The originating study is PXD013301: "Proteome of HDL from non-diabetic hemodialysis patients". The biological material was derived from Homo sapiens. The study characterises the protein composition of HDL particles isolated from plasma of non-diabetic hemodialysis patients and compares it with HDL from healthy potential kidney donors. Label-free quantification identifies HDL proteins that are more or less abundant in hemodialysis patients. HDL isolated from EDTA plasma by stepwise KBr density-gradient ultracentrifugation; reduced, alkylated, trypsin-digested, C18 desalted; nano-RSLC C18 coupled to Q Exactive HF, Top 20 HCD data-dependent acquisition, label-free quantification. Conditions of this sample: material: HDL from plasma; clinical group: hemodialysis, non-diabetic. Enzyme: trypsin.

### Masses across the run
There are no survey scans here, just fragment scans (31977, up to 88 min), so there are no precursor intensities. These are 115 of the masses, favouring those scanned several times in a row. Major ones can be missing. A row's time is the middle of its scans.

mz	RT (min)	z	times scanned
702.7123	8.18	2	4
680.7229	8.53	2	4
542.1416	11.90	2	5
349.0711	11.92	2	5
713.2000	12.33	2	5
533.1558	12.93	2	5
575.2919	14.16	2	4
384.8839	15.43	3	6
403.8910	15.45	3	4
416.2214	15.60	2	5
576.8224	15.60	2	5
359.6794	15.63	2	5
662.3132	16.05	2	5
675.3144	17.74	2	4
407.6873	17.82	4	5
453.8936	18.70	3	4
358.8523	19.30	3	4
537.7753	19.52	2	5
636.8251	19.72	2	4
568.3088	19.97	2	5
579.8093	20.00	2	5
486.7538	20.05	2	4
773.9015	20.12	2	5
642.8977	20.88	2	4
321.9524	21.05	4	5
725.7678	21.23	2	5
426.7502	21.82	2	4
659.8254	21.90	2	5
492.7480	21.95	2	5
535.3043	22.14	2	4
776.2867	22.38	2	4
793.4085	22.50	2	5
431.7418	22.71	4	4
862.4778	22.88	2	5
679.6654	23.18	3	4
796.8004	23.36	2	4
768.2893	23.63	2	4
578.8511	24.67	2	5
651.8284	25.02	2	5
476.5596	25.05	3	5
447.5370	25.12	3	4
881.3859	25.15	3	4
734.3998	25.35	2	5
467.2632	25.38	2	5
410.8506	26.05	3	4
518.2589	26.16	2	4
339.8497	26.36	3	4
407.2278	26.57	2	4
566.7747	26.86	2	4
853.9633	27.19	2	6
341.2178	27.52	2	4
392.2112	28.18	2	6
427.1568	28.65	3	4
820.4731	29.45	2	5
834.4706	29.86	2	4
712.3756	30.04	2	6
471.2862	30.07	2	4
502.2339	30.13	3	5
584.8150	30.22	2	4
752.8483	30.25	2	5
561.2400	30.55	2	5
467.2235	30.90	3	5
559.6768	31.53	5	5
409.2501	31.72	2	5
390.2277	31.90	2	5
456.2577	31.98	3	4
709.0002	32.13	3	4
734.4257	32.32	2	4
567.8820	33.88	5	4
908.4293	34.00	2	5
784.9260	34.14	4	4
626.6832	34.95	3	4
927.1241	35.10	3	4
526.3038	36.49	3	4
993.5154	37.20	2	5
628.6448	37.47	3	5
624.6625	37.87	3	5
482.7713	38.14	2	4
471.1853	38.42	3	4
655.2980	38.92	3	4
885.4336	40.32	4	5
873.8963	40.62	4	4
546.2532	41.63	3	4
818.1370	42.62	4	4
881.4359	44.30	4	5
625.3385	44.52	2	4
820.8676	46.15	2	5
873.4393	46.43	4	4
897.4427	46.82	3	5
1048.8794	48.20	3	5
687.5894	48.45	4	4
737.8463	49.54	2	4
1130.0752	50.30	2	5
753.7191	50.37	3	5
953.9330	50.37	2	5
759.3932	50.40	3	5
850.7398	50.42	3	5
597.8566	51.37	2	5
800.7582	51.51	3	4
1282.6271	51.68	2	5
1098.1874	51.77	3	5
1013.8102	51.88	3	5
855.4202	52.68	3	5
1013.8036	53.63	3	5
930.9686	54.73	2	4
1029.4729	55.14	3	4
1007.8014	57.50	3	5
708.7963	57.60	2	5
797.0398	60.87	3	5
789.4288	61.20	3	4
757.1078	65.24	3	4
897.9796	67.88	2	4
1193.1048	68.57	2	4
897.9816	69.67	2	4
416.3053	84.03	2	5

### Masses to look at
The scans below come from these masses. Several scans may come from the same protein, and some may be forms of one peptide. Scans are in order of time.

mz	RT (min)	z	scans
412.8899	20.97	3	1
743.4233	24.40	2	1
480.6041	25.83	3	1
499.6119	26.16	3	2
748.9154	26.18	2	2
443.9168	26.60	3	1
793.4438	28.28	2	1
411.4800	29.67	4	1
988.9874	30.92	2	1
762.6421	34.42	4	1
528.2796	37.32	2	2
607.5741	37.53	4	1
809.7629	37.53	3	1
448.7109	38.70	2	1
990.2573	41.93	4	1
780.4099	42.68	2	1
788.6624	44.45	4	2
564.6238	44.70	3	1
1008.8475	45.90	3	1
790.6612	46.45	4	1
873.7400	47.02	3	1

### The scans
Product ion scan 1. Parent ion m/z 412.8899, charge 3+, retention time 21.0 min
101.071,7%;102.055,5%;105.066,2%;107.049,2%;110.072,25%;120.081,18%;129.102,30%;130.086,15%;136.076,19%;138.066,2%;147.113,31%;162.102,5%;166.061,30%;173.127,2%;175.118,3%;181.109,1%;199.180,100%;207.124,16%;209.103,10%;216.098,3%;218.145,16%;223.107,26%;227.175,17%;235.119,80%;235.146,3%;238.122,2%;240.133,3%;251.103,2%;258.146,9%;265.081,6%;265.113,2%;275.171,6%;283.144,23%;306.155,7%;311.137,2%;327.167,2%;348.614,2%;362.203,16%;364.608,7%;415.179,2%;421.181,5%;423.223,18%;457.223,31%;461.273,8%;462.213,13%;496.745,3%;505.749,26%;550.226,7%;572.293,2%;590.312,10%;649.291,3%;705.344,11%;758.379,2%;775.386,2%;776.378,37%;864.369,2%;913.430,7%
Ions assigned:
147.113 → y1 +K
275.171 → y2 +Q
362.203 → y3 +S
461.273 → y4 +V
590.312 → y5 +E
705.344 → y6 +N[+0.9840]
776.378 → y7 +A
913.430 → y8 +H
457.223 → y8++
505.749 → y9++ +P
227.175 → b2 +LL
129.102 → y1-H2O
130.086 → y1-NH3
258.146 → y2-NH3
496.745 → y9-H2O++
758.379 → b7-H2O
199.180 → a2
181.109 → internal HA-CO
207.124 → internal PH-CO
209.103 → internal HA
216.098 → internal SQ
235.119 → internal PH
306.155 → internal PHA
421.181 → internal PHAN[+0.9840]
550.226 → internal PHAN[+0.9840]E
649.291 → internal PHAN[+0.9840]EV
101.071 → imm. Q
102.055 → imm. E
110.072 → imm. H
Peptide: LLPHAN[+0.9840]EVSQK
How sure: secure, 99%
Also possible: -

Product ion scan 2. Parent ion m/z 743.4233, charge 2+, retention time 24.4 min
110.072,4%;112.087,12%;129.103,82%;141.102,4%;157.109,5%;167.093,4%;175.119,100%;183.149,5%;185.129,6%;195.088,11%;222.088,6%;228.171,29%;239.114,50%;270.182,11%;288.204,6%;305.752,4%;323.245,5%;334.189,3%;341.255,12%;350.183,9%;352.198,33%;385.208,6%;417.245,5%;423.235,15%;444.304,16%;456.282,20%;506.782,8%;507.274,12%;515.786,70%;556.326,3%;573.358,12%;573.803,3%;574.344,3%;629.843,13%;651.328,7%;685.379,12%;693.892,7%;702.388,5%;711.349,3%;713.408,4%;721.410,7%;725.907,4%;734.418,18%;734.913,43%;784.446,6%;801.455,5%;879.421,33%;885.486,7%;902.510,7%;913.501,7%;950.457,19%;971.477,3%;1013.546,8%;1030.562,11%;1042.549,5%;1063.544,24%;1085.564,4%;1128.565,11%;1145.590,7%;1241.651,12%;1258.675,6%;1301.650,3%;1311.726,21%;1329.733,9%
Ions assigned:
175.119 → y1 +R
444.304 → y3 +LR
702.388 → y5 +EE
801.455 → y6 +V
902.510 → y7 +T
1030.562 → y8 +Q
515.786 → y8++
1145.590 → y9 +D
1258.675 → y10 +I
629.843 → y10++
693.892 → y11++ +K
228.171 → b2 +VK
341.255 → b3 +I
456.282 → b4 +D
685.379 → b6 +QT
784.446 → b7 +V
913.501 → b8 +E
1042.549 → b9 +E
1311.726 → b11 +LR
157.109 → y1-H2O
556.326 → y4-NH3
885.486 → y7-NH3
1013.546 → y8-NH3
506.782 → y8-H2O++
507.274 → y8-NH3++
1128.565 → y9-NH3
1241.651 → y10-NH3
323.245 → b3-H2O
334.189 → b6-H2O++
734.418 → prec-H2O++
734.913 → prec-NH3++
112.087 → imm. R-NH3
Peptide: VKIDQTVEELRR
How sure: secure, 99%
Also possible: -

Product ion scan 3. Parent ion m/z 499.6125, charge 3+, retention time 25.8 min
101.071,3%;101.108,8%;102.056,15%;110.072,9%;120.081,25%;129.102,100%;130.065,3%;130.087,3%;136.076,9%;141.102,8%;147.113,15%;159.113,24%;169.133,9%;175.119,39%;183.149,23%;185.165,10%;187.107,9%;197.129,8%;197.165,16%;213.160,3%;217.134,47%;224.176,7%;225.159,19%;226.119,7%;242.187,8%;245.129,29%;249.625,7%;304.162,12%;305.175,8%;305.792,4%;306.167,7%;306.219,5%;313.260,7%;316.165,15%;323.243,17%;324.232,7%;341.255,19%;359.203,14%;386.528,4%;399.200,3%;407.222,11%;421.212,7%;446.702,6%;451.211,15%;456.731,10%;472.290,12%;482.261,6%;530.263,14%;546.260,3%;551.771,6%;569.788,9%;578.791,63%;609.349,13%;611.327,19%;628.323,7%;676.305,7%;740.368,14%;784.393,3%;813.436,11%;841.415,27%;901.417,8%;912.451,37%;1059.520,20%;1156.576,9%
Ions assigned:
175.119 → y1 +R
304.162 → y2 +E
249.625 → y3++ +H[+57.0215]
611.327 → y4 +L
306.167 → y4++
740.368 → y5 +E
841.415 → y6 +T
421.212 → y6++
912.451 → y7 +A
456.731 → y7++
1059.520 → y8 +F
530.263 → y8++
1156.576 → y9 +P
578.791 → y9++
628.323 → y10++ +V
242.187 → b2 +KL
341.255 → b3 +V
569.788 → y9-H2O++
224.176 → b2-H2O
225.159 → b2-NH3
323.243 → b3-H2O
101.108 → a1
313.260 → a3
169.133 → internal VP-CO
185.165 → internal LV-CO
197.129 → internal VP
213.160 → internal LV
217.134 → internal PF-CO
245.129 → internal PF
316.165 → internal PFA
546.260 → internal PFATE
102.056 → imm. E
110.072 → imm. H
120.081 → imm. F
Peptide: KLVPFATELH[+57.0215]ER
How sure: probable, 90%
Also possible: -

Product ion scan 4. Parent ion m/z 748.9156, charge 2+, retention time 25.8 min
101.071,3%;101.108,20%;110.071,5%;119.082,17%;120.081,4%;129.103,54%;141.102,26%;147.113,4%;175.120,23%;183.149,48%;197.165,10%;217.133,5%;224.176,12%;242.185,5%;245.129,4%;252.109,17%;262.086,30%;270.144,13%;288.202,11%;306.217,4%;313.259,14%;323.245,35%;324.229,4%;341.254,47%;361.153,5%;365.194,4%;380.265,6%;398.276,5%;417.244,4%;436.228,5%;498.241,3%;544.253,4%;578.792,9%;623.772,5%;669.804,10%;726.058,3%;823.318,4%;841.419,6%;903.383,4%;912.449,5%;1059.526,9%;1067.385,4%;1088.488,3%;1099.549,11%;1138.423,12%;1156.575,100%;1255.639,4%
Same neutral mass as scan 3, at another charge and at about the same time. Recurring here: that scan's b2, b3, y1, y6, y7, y8, y9 and y9++.
Ions assigned:
175.120 → y1 +R
498.241 → y3 +H[+57.0215]E
841.419 → y6 +TEL
912.449 → y7 +A
1059.526 → y8 +F
1156.575 → y9 +P
578.792 → y9++
1255.639 → y10 +V
242.185 → b2 +KL
341.254 → b3 +V
224.176 → b2-H2O
323.245 → b3-H2O
324.229 → b3-NH3
101.108 → a1
313.259 → a3
217.133 → internal PF-CO
245.129 → internal PF
110.071 → imm. H
120.081 → imm. F
Peptide: KLVPFATELH[+57.0215]ER
How sure: uncertain, 50%
Also possible: KLVPFATELHE[+57.0215]R (outside chance, 25%); something unlisted (outside chance, 25%)
The fragments leave the site open.

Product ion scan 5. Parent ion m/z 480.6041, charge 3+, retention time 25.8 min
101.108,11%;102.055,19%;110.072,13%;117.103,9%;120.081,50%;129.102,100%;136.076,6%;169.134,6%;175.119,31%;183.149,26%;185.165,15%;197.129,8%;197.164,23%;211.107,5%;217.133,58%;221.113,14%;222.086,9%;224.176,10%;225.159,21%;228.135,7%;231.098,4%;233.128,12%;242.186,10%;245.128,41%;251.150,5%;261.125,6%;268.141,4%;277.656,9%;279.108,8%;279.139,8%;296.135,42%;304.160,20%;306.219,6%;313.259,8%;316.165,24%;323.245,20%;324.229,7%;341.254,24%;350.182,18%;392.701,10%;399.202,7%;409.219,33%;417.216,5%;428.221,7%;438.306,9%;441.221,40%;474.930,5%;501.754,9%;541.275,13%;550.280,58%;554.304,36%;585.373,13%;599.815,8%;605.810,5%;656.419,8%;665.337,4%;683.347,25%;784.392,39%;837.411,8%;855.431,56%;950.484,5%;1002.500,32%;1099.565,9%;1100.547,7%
Against scan 3, the neutral mass is about 57.03 Da lighter. Recurring here: that scan's b2, b3, y1 and y2. Shifted by that mass, divided by the ion's charge: that scan's y3++ to 221.113, y4 to 554.304, y4++ to 277.656, y5 to 683.347, y6 to 784.392.
Ions assigned:
175.119 → y1 +R
304.160 → y2 +E
441.221 → y3 +H
221.113 → y3++
554.304 → y4 +L
277.656 → y4++
683.347 → y5 +E
784.392 → y6 +T
392.701 → y6++
855.431 → y7 +A
428.221 → y7++
1002.500 → y8 +F
501.754 → y8++
550.280 → y9++ +P
599.815 → y10++ +V
242.186 → b2 +KL
341.254 → b3 +V
438.306 → b4 +P
585.373 → b5 +F
656.419 → b6 +A
665.337 → y5-H2O
541.275 → y9-H2O++
224.176 → b2-H2O
225.159 → b2-NH3
323.245 → b3-H2O
324.229 → b3-NH3
101.108 → a1
313.259 → a3
474.930 → prec-NH3+++
169.134 → internal VP-CO
197.129 → internal VP
217.133 → internal PF-CO
231.098 → internal TE
245.128 → internal PF
251.150 → internal LH
316.165 → internal PFA
417.216 → internal PFAT
102.055 → imm. E
110.072 → imm. H
120.081 → imm. F
Peptide: KLVPFATELHER
How sure: secure, 99%
Also possible: -

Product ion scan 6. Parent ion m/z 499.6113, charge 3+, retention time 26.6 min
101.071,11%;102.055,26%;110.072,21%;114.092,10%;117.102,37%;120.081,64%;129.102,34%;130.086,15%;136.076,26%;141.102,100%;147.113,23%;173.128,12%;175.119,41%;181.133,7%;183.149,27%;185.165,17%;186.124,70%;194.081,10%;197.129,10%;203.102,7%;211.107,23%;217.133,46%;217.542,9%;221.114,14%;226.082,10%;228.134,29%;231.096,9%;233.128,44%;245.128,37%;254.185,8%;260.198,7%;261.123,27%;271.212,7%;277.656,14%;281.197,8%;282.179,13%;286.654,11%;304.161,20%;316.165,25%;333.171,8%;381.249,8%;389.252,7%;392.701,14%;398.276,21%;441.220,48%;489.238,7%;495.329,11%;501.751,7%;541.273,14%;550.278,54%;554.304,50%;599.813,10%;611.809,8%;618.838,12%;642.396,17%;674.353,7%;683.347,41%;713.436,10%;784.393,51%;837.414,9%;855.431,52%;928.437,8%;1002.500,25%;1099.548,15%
Relative to scan 5, the neutral mass is about 57.02 Da heavier. The peaks in common include scan 5's y5, y6, y6++, y7, y8, y8++, y9++ and y10++. Shifted by that mass: that scan's b3 to 398.276, b4 to 495.329, b5 to 642.396, b6 to 713.436.
Ions assigned:
175.119 → y1 +R
304.161 → y2 +E
441.220 → y3 +H
221.114 → y3++
554.304 → y4 +L
277.656 → y4++
683.347 → y5 +E
784.393 → y6 +T
392.701 → y6++
855.431 → y7 +A
1002.500 → y8 +F
501.751 → y8++
1099.548 → y9 +P
550.278 → y9++
599.813 → y10++ +V
186.124 → b1 +[+57.0215]-K
398.276 → b3 +LV
495.329 → b4 +P
642.396 → b5 +F
713.436 → b6 +A
333.171 → y5-H2O++
837.414 → y7-H2O
541.273 → y9-H2O++
281.197 → b2-H2O
282.179 → b2-NH3
141.102 → b2-H2O++
381.249 → b3-NH3
271.212 → a2
197.129 → internal VP
203.102 → internal TE-CO
217.133 → internal PF-CO
231.096 → internal TE
245.128 → internal PF
316.165 → internal PFA
102.055 → imm. E
110.072 → imm. H
120.081 → imm. F
Peptide: [+57.0215]-KLVPFATELHER
How sure: favoured, 80%
Also possible: K[+57.0215]LVPFATELHER (outside chance, 10%)
The fragments leave the site open.

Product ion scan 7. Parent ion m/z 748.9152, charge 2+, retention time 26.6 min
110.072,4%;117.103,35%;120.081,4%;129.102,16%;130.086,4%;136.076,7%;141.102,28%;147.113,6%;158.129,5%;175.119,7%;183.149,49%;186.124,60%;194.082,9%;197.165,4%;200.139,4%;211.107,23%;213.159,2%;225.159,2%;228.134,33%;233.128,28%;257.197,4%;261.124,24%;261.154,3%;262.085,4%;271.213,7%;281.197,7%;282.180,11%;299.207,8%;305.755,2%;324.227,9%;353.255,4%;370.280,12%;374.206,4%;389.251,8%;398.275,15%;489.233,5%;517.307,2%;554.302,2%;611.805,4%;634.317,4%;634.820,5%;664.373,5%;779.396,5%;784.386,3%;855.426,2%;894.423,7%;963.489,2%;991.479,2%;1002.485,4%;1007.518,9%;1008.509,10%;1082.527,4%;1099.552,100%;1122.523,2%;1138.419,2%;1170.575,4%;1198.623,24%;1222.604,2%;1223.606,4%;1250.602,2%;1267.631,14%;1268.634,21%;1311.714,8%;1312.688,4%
Against scan 5, the neutral mass is about 57.03 Da heavier. The peaks in common include that scan's y1, y4, y6, y7 and y8. Moved by the same mass: scan 5's b2 to 299.207, b3 to 398.275.
Ions assigned:
175.119 → y1 +R
554.302 → y4 +LHE
784.386 → y6 +TE
855.426 → y7 +A
1002.485 → y8 +F
1099.552 → y9 +P
1198.623 → y10 +V
1311.714 → y11 +L
299.207 → b2 +K[+57.0215]L
398.275 → b3 +V
1082.527 → y9-NH3
281.197 → b2-H2O
282.180 → b2-NH3
158.129 → a1
271.213 → a2
370.280 → a3
110.072 → imm. H
120.081 → imm. F
Peptide: K[+57.0215]LVPFATELHER
How sure: favoured, 65%
Also possible: [+57.0215]-KLVPFATELHER (outside chance, 20%)
The fragments leave the site open.

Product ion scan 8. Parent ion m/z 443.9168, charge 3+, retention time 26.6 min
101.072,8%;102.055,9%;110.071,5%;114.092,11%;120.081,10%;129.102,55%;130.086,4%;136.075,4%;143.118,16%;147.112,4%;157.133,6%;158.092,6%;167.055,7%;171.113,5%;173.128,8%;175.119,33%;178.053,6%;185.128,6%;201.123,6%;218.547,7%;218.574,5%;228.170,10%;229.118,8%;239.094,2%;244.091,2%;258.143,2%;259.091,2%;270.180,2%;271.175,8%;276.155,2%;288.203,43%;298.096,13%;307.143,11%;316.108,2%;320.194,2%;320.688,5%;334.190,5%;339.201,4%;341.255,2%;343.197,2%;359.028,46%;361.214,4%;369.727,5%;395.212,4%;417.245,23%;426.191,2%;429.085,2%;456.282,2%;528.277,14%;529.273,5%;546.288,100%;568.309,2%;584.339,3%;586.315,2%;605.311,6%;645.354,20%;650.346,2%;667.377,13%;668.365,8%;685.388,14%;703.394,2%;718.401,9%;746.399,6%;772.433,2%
Against scan 2, this peptide measures about 156.10 Da lighter. The peaks in common include scan 2's b2, b3, b4, b6 and y1. Moved by the same mass: that scan's y3 to 288.203 (y2 here), y5 to 546.288 (y4 here), y6 to 645.354 (y5 here), y7 to 746.399 (y6 here).
Ions assigned:
175.119 → y1 +R
288.203 → y2 +L
417.245 → y3 +E
546.288 → y4 +E
645.354 → y5 +V
746.399 → y6 +T
228.170 → b2 +VK
341.255 → b3 +I
456.282 → b4 +D
584.339 → b5 +Q
685.388 → b6 +T
343.197 → b6++
158.092 → y1-NH3
271.175 → y2-NH3
528.277 → y4-H2O
667.377 → b6-H2O
668.365 → b6-NH3
334.190 → b6-H2O++
173.128 → internal TV-CO
201.123 → internal TV
229.118 → internal ID
244.091 → internal DQ
259.091 → internal EE
101.072 → imm. Q
102.055 → imm. E
Peptide: VKIDQTVEELR
How sure: secure, 98%
Also possible: -

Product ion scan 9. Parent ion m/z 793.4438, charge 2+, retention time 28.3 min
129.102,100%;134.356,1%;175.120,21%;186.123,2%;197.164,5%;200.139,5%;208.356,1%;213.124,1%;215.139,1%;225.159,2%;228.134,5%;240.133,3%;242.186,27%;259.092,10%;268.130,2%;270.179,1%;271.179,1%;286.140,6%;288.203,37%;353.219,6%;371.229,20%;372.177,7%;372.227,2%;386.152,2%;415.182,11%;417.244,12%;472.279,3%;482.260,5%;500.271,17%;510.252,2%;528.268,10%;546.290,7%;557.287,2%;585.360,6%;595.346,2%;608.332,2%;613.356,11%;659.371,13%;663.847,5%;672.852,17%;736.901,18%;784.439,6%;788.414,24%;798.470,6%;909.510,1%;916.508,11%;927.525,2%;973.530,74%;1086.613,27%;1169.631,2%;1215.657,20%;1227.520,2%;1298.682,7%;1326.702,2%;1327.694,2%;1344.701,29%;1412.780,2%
Ions assigned:
175.120 → y1 +R
288.203 → y2 +L
417.244 → y3 +E
546.290 → y4 +E
659.371 → y5 +L
788.414 → y6 +E
916.508 → y7 +K
973.530 → y8 +G
1086.613 → y9 +I
1215.657 → y10 +E
608.332 → y10++
1344.701 → y11 +E
672.852 → y11++
736.901 → y12++ +K
242.186 → b2 +LK
371.229 → b3 +E
500.271 → b4 +E
613.356 → b5 +I
798.470 → b7 +GK
1169.631 → b10 +ELE
1298.682 → b11 +E
271.179 → y2-NH3
663.847 → y11-H2O++
225.159 → b2-NH3
353.219 → b3-H2O
482.260 → b4-H2O
595.346 → b5-H2O
909.510 → b8-H2O
472.279 → a4
585.360 → a5
784.439 → prec-H2O++
186.123 → internal GK
259.092 → internal EE
372.177 → internal EEI
Peptide: LKEEIGKELEELR
How sure: secure, 99%
Also possible: -

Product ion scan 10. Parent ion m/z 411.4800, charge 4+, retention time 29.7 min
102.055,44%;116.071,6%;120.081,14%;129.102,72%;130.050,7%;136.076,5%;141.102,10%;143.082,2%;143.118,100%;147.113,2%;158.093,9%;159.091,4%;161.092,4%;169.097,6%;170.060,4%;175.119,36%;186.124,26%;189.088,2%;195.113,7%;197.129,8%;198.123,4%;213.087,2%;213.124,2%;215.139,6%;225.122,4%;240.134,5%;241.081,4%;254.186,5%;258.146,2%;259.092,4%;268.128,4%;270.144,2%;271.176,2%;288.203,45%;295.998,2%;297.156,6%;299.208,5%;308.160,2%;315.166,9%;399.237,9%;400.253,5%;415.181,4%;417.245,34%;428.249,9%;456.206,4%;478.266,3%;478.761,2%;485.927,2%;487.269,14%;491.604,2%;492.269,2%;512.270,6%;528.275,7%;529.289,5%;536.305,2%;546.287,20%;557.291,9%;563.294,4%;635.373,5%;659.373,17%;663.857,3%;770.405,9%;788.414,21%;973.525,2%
Compared with scan 9, the neutral mass is about 57.02 Da heavier. Recurring here: that scan's y1, y2, y3, y4, y5, y6 and y8. Moved by the same mass: that scan's b2 to 299.208, b3 to 428.249, b4 to 557.291.
Ions assigned:
175.119 → y1 +R
288.203 → y2 +L
417.245 → y3 +E
546.287 → y4 +E
659.373 → y5 +L
788.414 → y6 +E
973.525 → y8 +GK
487.269 → y8++
491.604 → y12+++
299.208 → b2 +[+57.0215]-LK
428.249 → b3 +E
557.291 → b4 +E
158.093 → y1-NH3
271.176 → y2-NH3
399.237 → y3-H2O
528.275 → y4-H2O
770.405 → y6-H2O
478.266 → y8-H2O++
141.102 → b2-H2O++
270.144 → b4-H2O++
143.118 → a1
400.253 → a3
186.124 → internal GK
240.134 → internal KE-H2O
241.081 → internal EE-H2O
258.146 → internal KE
259.092 → internal EE
297.156 → internal GKE-H2O
315.166 → internal GKE
102.055 → imm. E
Peptide: [+57.0215]-LKEEIGKELEELR
How sure: favoured, 75%
Also possible: LK[+57.0215]EEIGKELEELR (outside chance, 15%); something unlisted (outside chance, 10%)
The fragments leave the site open.

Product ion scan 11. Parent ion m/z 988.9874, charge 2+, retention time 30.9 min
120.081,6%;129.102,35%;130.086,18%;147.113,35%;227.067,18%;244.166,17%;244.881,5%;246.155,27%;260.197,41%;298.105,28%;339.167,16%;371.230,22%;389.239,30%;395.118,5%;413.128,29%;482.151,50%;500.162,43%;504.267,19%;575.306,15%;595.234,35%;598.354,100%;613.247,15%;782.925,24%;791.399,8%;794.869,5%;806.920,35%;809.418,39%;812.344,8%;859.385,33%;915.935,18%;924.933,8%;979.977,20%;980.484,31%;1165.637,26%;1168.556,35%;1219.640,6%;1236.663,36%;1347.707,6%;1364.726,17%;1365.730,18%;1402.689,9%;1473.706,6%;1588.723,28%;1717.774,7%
Ions assigned:
147.113 → y1 +K
260.197 → y2 +L
389.239 → y3 +E
504.267 → y4 +D
575.306 → y5 +A
809.418 → y7 +PH
1165.637 → y10 +SLR
1236.663 → y11 +A
1364.726 → y12 +Q
782.925 → y14++ +SL
227.067 → b2 +EN[-17.0265]
298.105 → b3 +A
413.128 → b4 +D
500.162 → b5 +S
613.247 → b6 +L
812.344 → b8 +QA
1168.556 → b11 +SLR
1402.689 → b13 +PH
1473.706 → b14 +A
1588.723 → b15 +D
794.869 → b15++
1717.774 → b16 +E
859.385 → b16++
915.935 → b17++ +L
129.102 → y1-H2O
130.086 → y1-NH3
371.230 → y3-H2O
791.399 → y7-H2O
1219.640 → y11-NH3
1347.707 → y12-NH3
395.118 → b4-H2O
482.151 → b5-H2O
595.234 → b6-H2O
979.977 → prec-H2O++
980.484 → prec-NH3++
1365.730 → y12 iso1
Peptide: EN[-17.0265]ADSLQASLRPHADELK
How sure: favoured, 75%
Also possible: something unlisted (outside chance, 25%)

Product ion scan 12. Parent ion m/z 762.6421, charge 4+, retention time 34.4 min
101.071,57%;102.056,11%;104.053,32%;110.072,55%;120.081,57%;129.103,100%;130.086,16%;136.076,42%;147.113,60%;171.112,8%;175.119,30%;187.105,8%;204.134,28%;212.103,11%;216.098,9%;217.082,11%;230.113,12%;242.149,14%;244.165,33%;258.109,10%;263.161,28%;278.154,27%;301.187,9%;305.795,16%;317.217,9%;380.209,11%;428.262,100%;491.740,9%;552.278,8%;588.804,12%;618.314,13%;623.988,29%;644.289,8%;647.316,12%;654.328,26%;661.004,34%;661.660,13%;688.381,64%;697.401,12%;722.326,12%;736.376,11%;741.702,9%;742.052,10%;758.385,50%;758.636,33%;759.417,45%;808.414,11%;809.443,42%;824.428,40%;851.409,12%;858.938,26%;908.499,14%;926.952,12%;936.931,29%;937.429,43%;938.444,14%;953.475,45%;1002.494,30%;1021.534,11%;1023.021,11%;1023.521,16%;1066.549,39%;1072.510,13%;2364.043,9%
Ions assigned:
147.113 → y1 +K
278.154 → y2 +M
654.328 → y5 +TFQ
824.428 → y7 +GL
953.475 → y8 +E
1066.549 → y9 +L
1023.021 → y17++
428.262 → b4
263.161 → b5++ +P
688.381 → b6 +Y
759.417 → b7 +A
380.209 → b7++
1002.494 → b9 +QD
552.278 → b10++ +T
926.952 → b16++
618.314 → b16+++
661.004 → b17+++ +Q
741.702 → b19+++ +LE
129.103 → y1-H2O
130.086 → y1-NH3
588.804 → y10-H2O++
736.376 → b13-NH3++
171.112 → internal GL
212.103 → internal TQ-H2O
217.082 → internal DT
230.113 → internal TQ
242.149 → internal QL
258.109 → internal QE
101.071 → imm. Q
102.056 → imm. E
104.053 → imm. M
110.072 → imm. H
120.081 → imm. F
136.076 → imm. Y
1023.521 → y17++ iso1
Peptide: RSLAPYAQDTQEKLNHQLEGLTFQMK as its M+1 isotope
How sure: probable, 90%
Also possible: RSLAPYAQDTQEKLN[+0.9840]HQLEGLTFQMK (outside chance, 10%)
Either deamidation, or the instrument picked a heavier isotope.

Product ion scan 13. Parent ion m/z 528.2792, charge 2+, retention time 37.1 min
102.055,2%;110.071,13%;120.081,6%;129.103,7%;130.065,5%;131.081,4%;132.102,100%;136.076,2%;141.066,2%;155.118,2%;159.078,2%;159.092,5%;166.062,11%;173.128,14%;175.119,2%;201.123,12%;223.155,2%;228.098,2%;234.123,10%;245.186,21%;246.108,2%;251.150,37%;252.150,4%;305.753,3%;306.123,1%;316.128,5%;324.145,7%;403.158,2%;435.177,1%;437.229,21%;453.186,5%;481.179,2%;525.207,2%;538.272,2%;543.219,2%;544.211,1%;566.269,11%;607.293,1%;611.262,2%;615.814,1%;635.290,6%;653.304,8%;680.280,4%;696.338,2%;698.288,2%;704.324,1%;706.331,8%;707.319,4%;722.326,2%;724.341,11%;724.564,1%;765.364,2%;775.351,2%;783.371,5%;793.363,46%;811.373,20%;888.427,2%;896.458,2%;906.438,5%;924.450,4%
Ions assigned:
132.102 → y1 +L
245.186 → y2 +L
251.150 → b2 +IH
437.229 → b3 +W
566.269 → b4 +E
653.304 → b5 +S
724.341 → b6 +A
811.373 → b7 +S
924.450 → b8 +L
635.290 → b5-H2O
706.331 → b6-H2O
793.363 → b7-H2O
906.438 → b8-H2O
223.155 → a2
896.458 → a8
131.081 → internal SA-CO
141.066 → internal SA-H2O
159.078 → internal SA
173.128 → internal SL-CO
201.123 → internal SL
228.098 → internal SAS-H2O
246.108 → internal SAS
316.128 → internal WE
324.145 → internal HW
403.158 → internal WES
435.177 → internal HWE-H2O
453.186 → internal HWE
102.055 → imm. E
110.071 → imm. H
159.092 → imm. W
Peptide: IHWESASLL
How sure: secure, 99%
Also possible: -

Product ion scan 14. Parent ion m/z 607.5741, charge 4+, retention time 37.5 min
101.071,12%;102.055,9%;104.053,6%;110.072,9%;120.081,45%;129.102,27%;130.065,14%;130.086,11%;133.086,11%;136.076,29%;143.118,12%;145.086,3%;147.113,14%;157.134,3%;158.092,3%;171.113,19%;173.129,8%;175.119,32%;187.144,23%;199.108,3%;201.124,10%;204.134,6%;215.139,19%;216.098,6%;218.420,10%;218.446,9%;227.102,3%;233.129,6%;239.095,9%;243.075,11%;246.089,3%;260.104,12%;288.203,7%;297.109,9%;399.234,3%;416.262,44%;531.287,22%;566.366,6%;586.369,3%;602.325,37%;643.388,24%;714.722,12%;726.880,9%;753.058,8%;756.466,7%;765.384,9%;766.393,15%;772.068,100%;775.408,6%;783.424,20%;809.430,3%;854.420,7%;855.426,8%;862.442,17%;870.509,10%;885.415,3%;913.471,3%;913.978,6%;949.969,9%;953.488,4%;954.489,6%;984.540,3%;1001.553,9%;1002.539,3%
Ions assigned:
175.119 → y1 +R
288.203 → y2 +L
416.262 → y3 +Q
531.287 → y4 +D
602.325 → y5 +A
765.384 → y6 +Y
862.442 → y7 +P
714.722 → y17+++
753.058 → y18+++ +D
772.068 → y19+++ +G
171.113 → b2 +IG
783.424 → b13++
158.092 → y1-NH3
399.234 → y3-NH3
143.118 → a2
199.108 → internal EP-CO
227.102 → internal EP
101.071 → imm. Q
102.055 → imm. E
136.076 → imm. Y
Peptide: IGDNLRELQQRLEPYADQLR
How sure: secure, 99%
Also possible: -

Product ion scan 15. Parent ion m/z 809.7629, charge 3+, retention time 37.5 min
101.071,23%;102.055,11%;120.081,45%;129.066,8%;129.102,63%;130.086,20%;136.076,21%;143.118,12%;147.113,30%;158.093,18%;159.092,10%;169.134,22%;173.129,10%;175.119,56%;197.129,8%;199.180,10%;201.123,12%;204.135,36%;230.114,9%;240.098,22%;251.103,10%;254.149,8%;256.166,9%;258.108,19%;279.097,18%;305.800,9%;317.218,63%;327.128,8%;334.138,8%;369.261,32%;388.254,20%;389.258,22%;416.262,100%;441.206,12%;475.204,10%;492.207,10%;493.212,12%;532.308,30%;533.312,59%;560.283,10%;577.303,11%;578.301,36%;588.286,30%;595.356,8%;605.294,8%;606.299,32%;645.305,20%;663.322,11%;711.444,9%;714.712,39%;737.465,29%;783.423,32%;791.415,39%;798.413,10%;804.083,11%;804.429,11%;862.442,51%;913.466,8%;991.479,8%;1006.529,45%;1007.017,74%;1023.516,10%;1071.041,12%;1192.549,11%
The same neutral mass as scan 14, at another charge and at about the same time. Recurring here: that scan's b13++, y1, y3 and y7.
Ions assigned:
175.119 → y1 +R
416.262 → y3 +QL
862.442 → y7
991.479 → y8 +E
798.413 → b7
783.423 → b13++
158.093 → y1-NH3
143.118 → a2
804.083 → prec-NH3+++
101.071 → imm. Q
102.055 → imm. E
136.076 → imm. Y
Peptide: IGDNLRELQQRLEPYADQLR
How sure: probable, 90%
Also possible: -

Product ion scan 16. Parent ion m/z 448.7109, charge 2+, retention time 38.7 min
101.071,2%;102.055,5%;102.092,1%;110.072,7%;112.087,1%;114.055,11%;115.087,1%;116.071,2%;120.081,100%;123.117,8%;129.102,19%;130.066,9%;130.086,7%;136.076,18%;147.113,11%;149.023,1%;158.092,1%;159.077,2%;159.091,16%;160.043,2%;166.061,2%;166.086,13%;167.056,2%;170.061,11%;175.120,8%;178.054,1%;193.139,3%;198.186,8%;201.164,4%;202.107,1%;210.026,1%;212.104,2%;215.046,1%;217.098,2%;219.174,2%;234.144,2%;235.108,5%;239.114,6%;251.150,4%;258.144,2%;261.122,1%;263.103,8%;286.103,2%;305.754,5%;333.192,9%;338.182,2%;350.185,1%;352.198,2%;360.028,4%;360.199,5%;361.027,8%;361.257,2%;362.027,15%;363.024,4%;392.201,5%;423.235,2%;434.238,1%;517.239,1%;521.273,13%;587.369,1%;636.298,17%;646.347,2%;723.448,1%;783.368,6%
Ions assigned:
147.113 → y1 +K
333.192 → y2 +W
434.238 → y3 +T
521.273 → y4 +S
636.298 → y5 +D
783.368 → y6 +F
114.055 → b1 +[+42.0106]-A
261.122 → b2 +F
129.102 → y1-H2O
130.086 → y1-NH3
235.108 → internal FD-CO
263.103 → internal FD
120.081 → imm. F
159.091 → imm. W
Peptide: [+42.0106]-AFDSTWK
How sure: secure, 99%
Also possible: -

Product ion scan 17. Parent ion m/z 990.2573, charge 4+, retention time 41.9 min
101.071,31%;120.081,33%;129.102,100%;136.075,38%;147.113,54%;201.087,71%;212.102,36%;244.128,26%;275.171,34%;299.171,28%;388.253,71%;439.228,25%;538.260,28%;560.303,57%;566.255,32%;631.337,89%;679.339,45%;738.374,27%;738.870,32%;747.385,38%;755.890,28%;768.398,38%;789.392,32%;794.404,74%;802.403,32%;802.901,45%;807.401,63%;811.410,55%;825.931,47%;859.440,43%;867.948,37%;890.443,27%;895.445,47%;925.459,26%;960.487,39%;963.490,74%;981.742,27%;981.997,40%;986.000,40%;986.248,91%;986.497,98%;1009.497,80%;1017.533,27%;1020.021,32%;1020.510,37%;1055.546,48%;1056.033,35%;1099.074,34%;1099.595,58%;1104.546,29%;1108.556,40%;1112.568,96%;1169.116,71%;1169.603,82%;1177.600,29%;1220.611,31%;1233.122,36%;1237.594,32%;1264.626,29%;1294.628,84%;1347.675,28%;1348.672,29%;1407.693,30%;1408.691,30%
Ions assigned:
147.113 → y1 +K
275.171 → y2 +Q
388.253 → y3 +L
560.303 → y5 +GD
631.337 → y6 +A
794.404 → y7 +Y
895.445 → y8 +T
1009.497 → y9 +N
1108.556 → y10 +V
1237.594 → y11 +E
1294.628 → y12 +G
1407.693 → y13 +L
768.398 → y14++ +K
825.931 → y15++ +D
963.490 → y17++ +FQ
1020.021 → y18++ +L
1055.546 → y19++ +A
1112.568 → y20++ +N
1169.116 → y21++ +L
1233.122 → y22++ +Q
1347.675 → y24++ +TQ
201.087 → b2 +EA
566.255 → b5 +VEH
679.339 → b6 +L
807.401 → b7 +Q
747.385 → b13++
811.410 → b14++ +Q
867.948 → b15++ +L
960.487 → b17++ +NA
129.102 → y1-H2O
439.228 → y8-H2O++
789.392 → b7-H2O
1348.672 → b12-NH3
738.374 → b13-H2O++
738.870 → b13-NH3++
802.403 → b14-H2O++
802.901 → b14-NH3++
859.440 → b15-NH3++
538.260 → a5
986.000 → prec-NH3++++
244.128 → internal DK
299.171 → internal LNA
101.071 → imm. Q
120.081 → imm. F
136.075 → imm. Y
986.248 → prec-NH3++++ iso1
986.497 → prec-NH3++++ iso2
1408.691 → y13 iso1
Peptide: EAVEHLQKSELTQQLNALFQDKLGEVNTYAGDLQK
How sure: secure, 99%
Also possible: -

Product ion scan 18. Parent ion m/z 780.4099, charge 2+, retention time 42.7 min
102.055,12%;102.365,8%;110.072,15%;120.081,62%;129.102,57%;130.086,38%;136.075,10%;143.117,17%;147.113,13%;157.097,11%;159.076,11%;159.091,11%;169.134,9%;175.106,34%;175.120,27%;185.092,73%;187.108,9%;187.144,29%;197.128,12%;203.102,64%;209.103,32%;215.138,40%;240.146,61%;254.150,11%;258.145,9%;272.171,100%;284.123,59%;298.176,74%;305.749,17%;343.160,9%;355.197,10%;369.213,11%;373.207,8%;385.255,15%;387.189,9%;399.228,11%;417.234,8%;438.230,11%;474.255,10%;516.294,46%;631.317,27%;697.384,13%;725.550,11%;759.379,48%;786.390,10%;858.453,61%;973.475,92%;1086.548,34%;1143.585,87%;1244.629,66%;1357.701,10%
Ions assigned:
175.120 → y1 +R
272.171 → y2 +P
385.255 → y3 +L
516.294 → y4 +M
631.317 → y5 +D
759.379 → y6 +Q
858.453 → y7 +V
973.475 → y8 +D
1086.548 → y9 +L
1143.585 → y10 +G
1244.629 → y11 +T
1357.701 → y12 +L
203.102 → b2 +TT
417.234 → b4 +LT
474.255 → b5 +G
185.092 → b2-H2O
298.176 → b3-H2O
399.228 → b4-H2O
175.106 → a2
159.076 → internal TG
187.144 → internal TL-CO
197.128 → internal TL-H2O
215.138 → internal TL
343.160 → internal DVQ
373.207 → internal TLTG
387.189 → internal TGLD
Peptide: TTLTGLDVQDMLPR
How sure: secure, 99%
Also possible: -

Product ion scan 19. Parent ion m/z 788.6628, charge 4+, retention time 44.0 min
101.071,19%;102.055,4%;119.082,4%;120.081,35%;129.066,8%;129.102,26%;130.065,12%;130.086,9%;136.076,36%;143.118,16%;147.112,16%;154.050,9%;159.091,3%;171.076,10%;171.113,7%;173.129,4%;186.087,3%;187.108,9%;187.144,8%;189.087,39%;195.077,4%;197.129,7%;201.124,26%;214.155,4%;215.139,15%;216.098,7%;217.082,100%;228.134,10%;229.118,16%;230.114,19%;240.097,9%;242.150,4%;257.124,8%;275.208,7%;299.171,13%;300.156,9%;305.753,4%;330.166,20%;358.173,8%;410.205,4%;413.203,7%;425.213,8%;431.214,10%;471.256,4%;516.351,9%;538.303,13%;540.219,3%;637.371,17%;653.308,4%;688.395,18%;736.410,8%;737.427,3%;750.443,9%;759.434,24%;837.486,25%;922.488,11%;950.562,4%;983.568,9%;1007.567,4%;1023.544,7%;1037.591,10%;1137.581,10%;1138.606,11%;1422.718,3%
Ions assigned:
147.112 → y1 +K
275.208 → y2 +K
516.351 → y4 +LQ
688.395 → y6 +GD
759.434 → y7 +A
922.488 → y8 +Y
1023.544 → y9 +T
1137.581 → y10 +N
1422.718 → y13 +GEV
217.082 → b2 +SE
330.166 → b3 +L
431.214 → b4 +T
129.102 → y1-H2O
130.086 → y1-NH3
413.203 → b4-H2O
189.087 → a2
129.066 → internal AG
143.118 → internal LG-CO
171.113 → internal LG
186.087 → internal NA
187.144 → internal LT-CO
197.129 → internal LT-H2O
201.124 → internal EV-CO
214.155 → internal QL-CO
215.139 → internal LT
216.098 → internal NT
228.134 → internal LN
229.118 → internal EV
230.114 → internal TQ
242.150 → internal QL
257.124 → internal QQ
299.171 → internal LNA
300.156 → internal LGE
358.173 → internal TQQ
471.256 → internal LTQQ
101.071 → imm. Q
102.055 → imm. E
120.081 → imm. F
136.076 → imm. Y
Peptide: SELTQQLNALFQDKLGEVNTYAGDLQKK
How sure: probable, 90%
Also possible: -

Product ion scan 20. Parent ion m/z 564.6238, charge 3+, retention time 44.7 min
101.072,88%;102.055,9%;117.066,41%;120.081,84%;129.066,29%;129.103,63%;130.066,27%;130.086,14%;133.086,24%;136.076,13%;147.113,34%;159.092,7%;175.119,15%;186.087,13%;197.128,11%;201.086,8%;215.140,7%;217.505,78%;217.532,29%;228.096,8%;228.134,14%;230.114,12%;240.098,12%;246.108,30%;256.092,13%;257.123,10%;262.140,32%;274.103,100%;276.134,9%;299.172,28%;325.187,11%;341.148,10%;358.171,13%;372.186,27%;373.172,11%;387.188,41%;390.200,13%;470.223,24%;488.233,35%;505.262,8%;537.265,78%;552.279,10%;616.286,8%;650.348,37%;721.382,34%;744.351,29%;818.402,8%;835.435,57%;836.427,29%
Ions assigned:
147.113 → y1 +K
262.140 → y2 +D
390.200 → y3 +Q
537.265 → y4 +F
650.348 → y5 +L
721.382 → y6 +A
835.435 → y7 +N
274.103 → b2 +[+57.0215]-SE
387.188 → b3 +L
488.233 → b4 +T
616.286 → b5 +Q
744.351 → b6 +Q
129.103 → y1-H2O
130.086 → y1-NH3
372.186 → y3-H2O
373.172 → y3-NH3
818.402 → y7-NH3
256.092 → b2-H2O
470.223 → b4-H2O
117.066 → a1
246.108 → a2
186.087 → internal NA
197.128 → internal LT-H2O
215.140 → internal LT
228.134 → internal LN
230.114 → internal TQ
257.123 → internal QQ
276.134 → internal FQ
299.172 → internal LNA
358.171 → internal TQQ
101.072 → imm. Q
102.055 → imm. E
120.081 → imm. F
Peptide: [+57.0215]-SELTQQLNALFQDK
How sure: favoured, 70%
Also possible: something unlisted (outside chance, 30%)

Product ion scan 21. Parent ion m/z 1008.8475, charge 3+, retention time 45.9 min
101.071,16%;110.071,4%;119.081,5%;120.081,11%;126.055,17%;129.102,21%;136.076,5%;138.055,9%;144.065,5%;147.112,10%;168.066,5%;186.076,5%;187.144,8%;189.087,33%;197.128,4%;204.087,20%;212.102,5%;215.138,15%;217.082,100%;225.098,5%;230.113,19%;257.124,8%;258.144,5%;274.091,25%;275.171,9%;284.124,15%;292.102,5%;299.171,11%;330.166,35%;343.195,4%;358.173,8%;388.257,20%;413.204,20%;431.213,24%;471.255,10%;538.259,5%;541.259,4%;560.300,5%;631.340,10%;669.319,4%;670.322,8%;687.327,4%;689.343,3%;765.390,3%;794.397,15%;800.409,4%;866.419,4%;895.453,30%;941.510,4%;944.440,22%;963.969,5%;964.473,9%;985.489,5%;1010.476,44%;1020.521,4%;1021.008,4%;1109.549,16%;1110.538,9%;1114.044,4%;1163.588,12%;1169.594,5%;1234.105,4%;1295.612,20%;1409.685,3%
Compared with scan 19, this peptide measures about 127.10 Da lighter. The peaks in common include scan 19's b2, b3, b4 and y1. Shifted by that mass: that scan's y10 to 1010.476 (y9 here), y13 to 1295.612 (y12 here).
Ions assigned:
147.112 → y1 +K
275.171 → y2 +Q
388.257 → y3 +L
560.300 → y5 +GD
631.340 → y6 +A
794.397 → y7 +Y
895.453 → y8 +T
1010.476 → y9 +N[+0.9840]
1109.549 → y10 +V
1295.612 → y12 +GE
963.969 → y17++
1020.521 → y18++ +L
1169.594 → y21++ +LNA
217.082 → b2 +SE
330.166 → b3 +L
431.213 → b4 +T
687.327 → b6 +QQ
800.409 → b7 +L
985.489 → b9 +NA
129.102 → y1-H2O
258.144 → y2-NH3
413.204 → b4-H2O
541.259 → b5-H2O
669.319 → b6-H2O
189.087 → a2
187.144 → internal LT-CO
197.128 → internal LT-H2O
212.102 → internal TQ-H2O
215.138 → internal LT
230.113 → internal TQ
257.124 → internal QQ
299.171 → internal LNA
343.195 → internal LTQ
358.173 → internal TQQ
471.255 → internal LTQQ
101.071 → imm. Q
120.081 → imm. F
136.076 → imm. Y
964.473 → y17++ iso1
Peptide: SELTQQLNALFQDKLGEVN[+0.9840]TYAGDLQK
How sure: secure, 99%
Also possible: -

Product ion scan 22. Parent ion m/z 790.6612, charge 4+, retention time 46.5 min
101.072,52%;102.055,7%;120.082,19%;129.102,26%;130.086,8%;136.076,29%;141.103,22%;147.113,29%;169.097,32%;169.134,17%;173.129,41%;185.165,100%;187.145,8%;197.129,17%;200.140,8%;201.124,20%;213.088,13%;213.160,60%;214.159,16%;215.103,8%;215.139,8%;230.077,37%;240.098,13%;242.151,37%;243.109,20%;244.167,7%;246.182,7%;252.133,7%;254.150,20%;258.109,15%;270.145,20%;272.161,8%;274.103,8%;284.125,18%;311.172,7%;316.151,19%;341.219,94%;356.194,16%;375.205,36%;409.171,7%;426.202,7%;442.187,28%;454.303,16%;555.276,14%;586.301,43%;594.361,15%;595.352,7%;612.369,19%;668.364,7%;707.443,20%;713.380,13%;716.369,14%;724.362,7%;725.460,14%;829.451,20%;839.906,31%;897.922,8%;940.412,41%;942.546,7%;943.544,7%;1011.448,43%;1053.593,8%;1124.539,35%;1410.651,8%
Ions assigned:
147.113 → y1 +K
375.205 → y3 +PM
586.301 → y5 +PN
940.412 → y8 +GC[+57.0215]H
1011.448 → y9 +A
1124.539 → y10 +L
839.906 → y16++
213.160 → b2 +VI
341.219 → b3 +Q
454.303 → b4 +L
612.369 → b6 +GT
725.460 → b7 +L
1053.593 → b10 +VDN
129.102 → y1-H2O
130.086 → y1-NH3
594.361 → b6-H2O
707.443 → b7-H2O
185.165 → a2
141.103 → internal PA-CO
169.097 → internal PA
173.129 → internal TV-CO
187.145 → internal TL-CO
197.129 → internal TL-H2O
201.124 → internal TV
213.088 → internal DP
215.103 → internal VD
215.139 → internal TL
230.077 → internal DN
242.151 → internal IQ
252.133 → internal PAT-H2O
254.150 → internal LGT-H2O
270.145 → internal PAT
272.161 → internal LGT
274.103 → internal TGD
284.125 → internal DPA
316.151 → internal TVD
555.276 → internal PATGDI
101.072 → imm. Q
Peptide: VIQLGTLVDNLTVDPATGDILAGC[+57.0215]HPNPMK
How sure: probable, 90%
Also possible: -

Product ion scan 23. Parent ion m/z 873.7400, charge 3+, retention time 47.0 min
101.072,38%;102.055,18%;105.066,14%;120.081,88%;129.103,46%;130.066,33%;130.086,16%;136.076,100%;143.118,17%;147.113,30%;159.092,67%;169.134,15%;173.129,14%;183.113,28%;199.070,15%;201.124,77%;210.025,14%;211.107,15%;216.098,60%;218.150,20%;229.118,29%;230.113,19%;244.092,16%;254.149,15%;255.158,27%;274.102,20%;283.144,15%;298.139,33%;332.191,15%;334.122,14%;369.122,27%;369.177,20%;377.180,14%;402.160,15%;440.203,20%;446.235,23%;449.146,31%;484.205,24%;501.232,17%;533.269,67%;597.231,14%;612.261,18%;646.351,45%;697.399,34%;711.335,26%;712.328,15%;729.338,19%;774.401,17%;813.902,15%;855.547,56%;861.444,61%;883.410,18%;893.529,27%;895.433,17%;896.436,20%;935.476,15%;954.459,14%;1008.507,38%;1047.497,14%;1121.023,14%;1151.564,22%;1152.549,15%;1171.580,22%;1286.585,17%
Ions assigned:
147.113 → y1 +K
218.150 → y2 +A
332.191 → y3 +N
446.235 → y4 +N
533.269 → y5 +S
646.351 → y6 +L
774.401 → y7 +Q
861.444 → y8 +S
1008.507 → y9 +F
1171.580 → y10 +Y
1286.585 → y11 +D
1152.549 → y20++
229.118 → b2 +EV
729.338 → b7
129.103 → y1-H2O
130.086 → y1-NH3
211.107 → b2-H2O
298.139 → b3-H2O
369.177 → b4-H2O
484.205 → b5-H2O
612.261 → b6-H2O
711.335 → b7-H2O
712.328 → b7-NH3
883.410 → b9-H2O
102.055 → a1
201.124 → a2
216.098 → internal SQ
244.092 → internal DQ
274.102 → internal SAD
334.122 → internal M[+15.9949]W
402.160 → internal SADQ
449.146 → internal M[+15.9949]WD
101.072 → imm. Q
120.081 → imm. F
136.076 → imm. Y
159.092 → imm. W
Peptide: EVSADQVATVM[+15.9949]WDYFSQLSNNAK
How sure: favoured, 80%
Also possible: EVSADQVATVMW[+15.9949]DYFSQLSNNAK (outside chance, 20%)
The fragments leave the site open.

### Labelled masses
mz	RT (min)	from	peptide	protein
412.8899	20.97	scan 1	LLPHAN[+0.9840]EVSQK	APOA4
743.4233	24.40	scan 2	VKIDQTVEELRR	APOA4
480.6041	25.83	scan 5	KLVPFATELHER	APOA4
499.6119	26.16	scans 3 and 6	KLVPFATELH[+57.0215]ER	APOA4
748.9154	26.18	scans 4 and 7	K[+57.0215]LVPFATELHER (site uncertain)	APOA4
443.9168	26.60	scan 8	VKIDQTVEELR	APOA4
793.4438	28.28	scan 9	LKEEIGKELEELR	APOA4
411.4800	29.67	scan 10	[+57.0215]-LKEEIGKELEELR (site uncertain)	APOA4
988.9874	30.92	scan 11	EN[-17.0265]ADSLQASLRPHADELK (uncertain)	APOA4, if the peptide is right
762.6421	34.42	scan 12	RSLAPYAQDTQEKLNHQLEGLTFQMK as its M+1 isotope	APOA4
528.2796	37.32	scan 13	IHWESASLL	C3
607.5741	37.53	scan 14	IGDNLRELQQRLEPYADQLR	APOA4
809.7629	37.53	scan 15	IGDNLRELQQRLEPYADQLR	APOA4
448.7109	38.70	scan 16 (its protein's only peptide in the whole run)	[+42.0106]-AFDSTWK	FABP2 (rests on one peptide)
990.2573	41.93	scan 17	EAVEHLQKSELTQQLNALFQDKLGEVNTYAGDLQK	APOA4
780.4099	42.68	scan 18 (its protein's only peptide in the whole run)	TTLTGLDVQDMLPR	CA6 (rests on one peptide)
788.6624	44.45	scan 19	SELTQQLNALFQDKLGEVNTYAGDLQKK	APOA4
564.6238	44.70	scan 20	[+57.0215]-SELTQQLNALFQDK (uncertain)	APOA4, if the peptide is right
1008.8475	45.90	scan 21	SELTQQLNALFQDKLGEVN[+0.9840]TYAGDLQK	APOA4
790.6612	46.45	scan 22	VIQLGTLVDNLTVDPATGDILAGC[+57.0215]HPNPMK	PON3
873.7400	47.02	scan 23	EVSADQVATVM[+15.9949]WDYFSQLSNNAK (site uncertain)	APOA4

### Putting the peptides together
- Scans 1, 2, 3, 5, 6, 7, 8, 9, 10, 12, 14, 15, 17, 19, 21 and 23: 11 peptides of Apolipoprotein A-IV (APOA4, P06727). These scans cover residues 21-90, 98-110, 113-143 and 210-246 of its 396 residues. Scans 4, 11 and 20 may belong here too.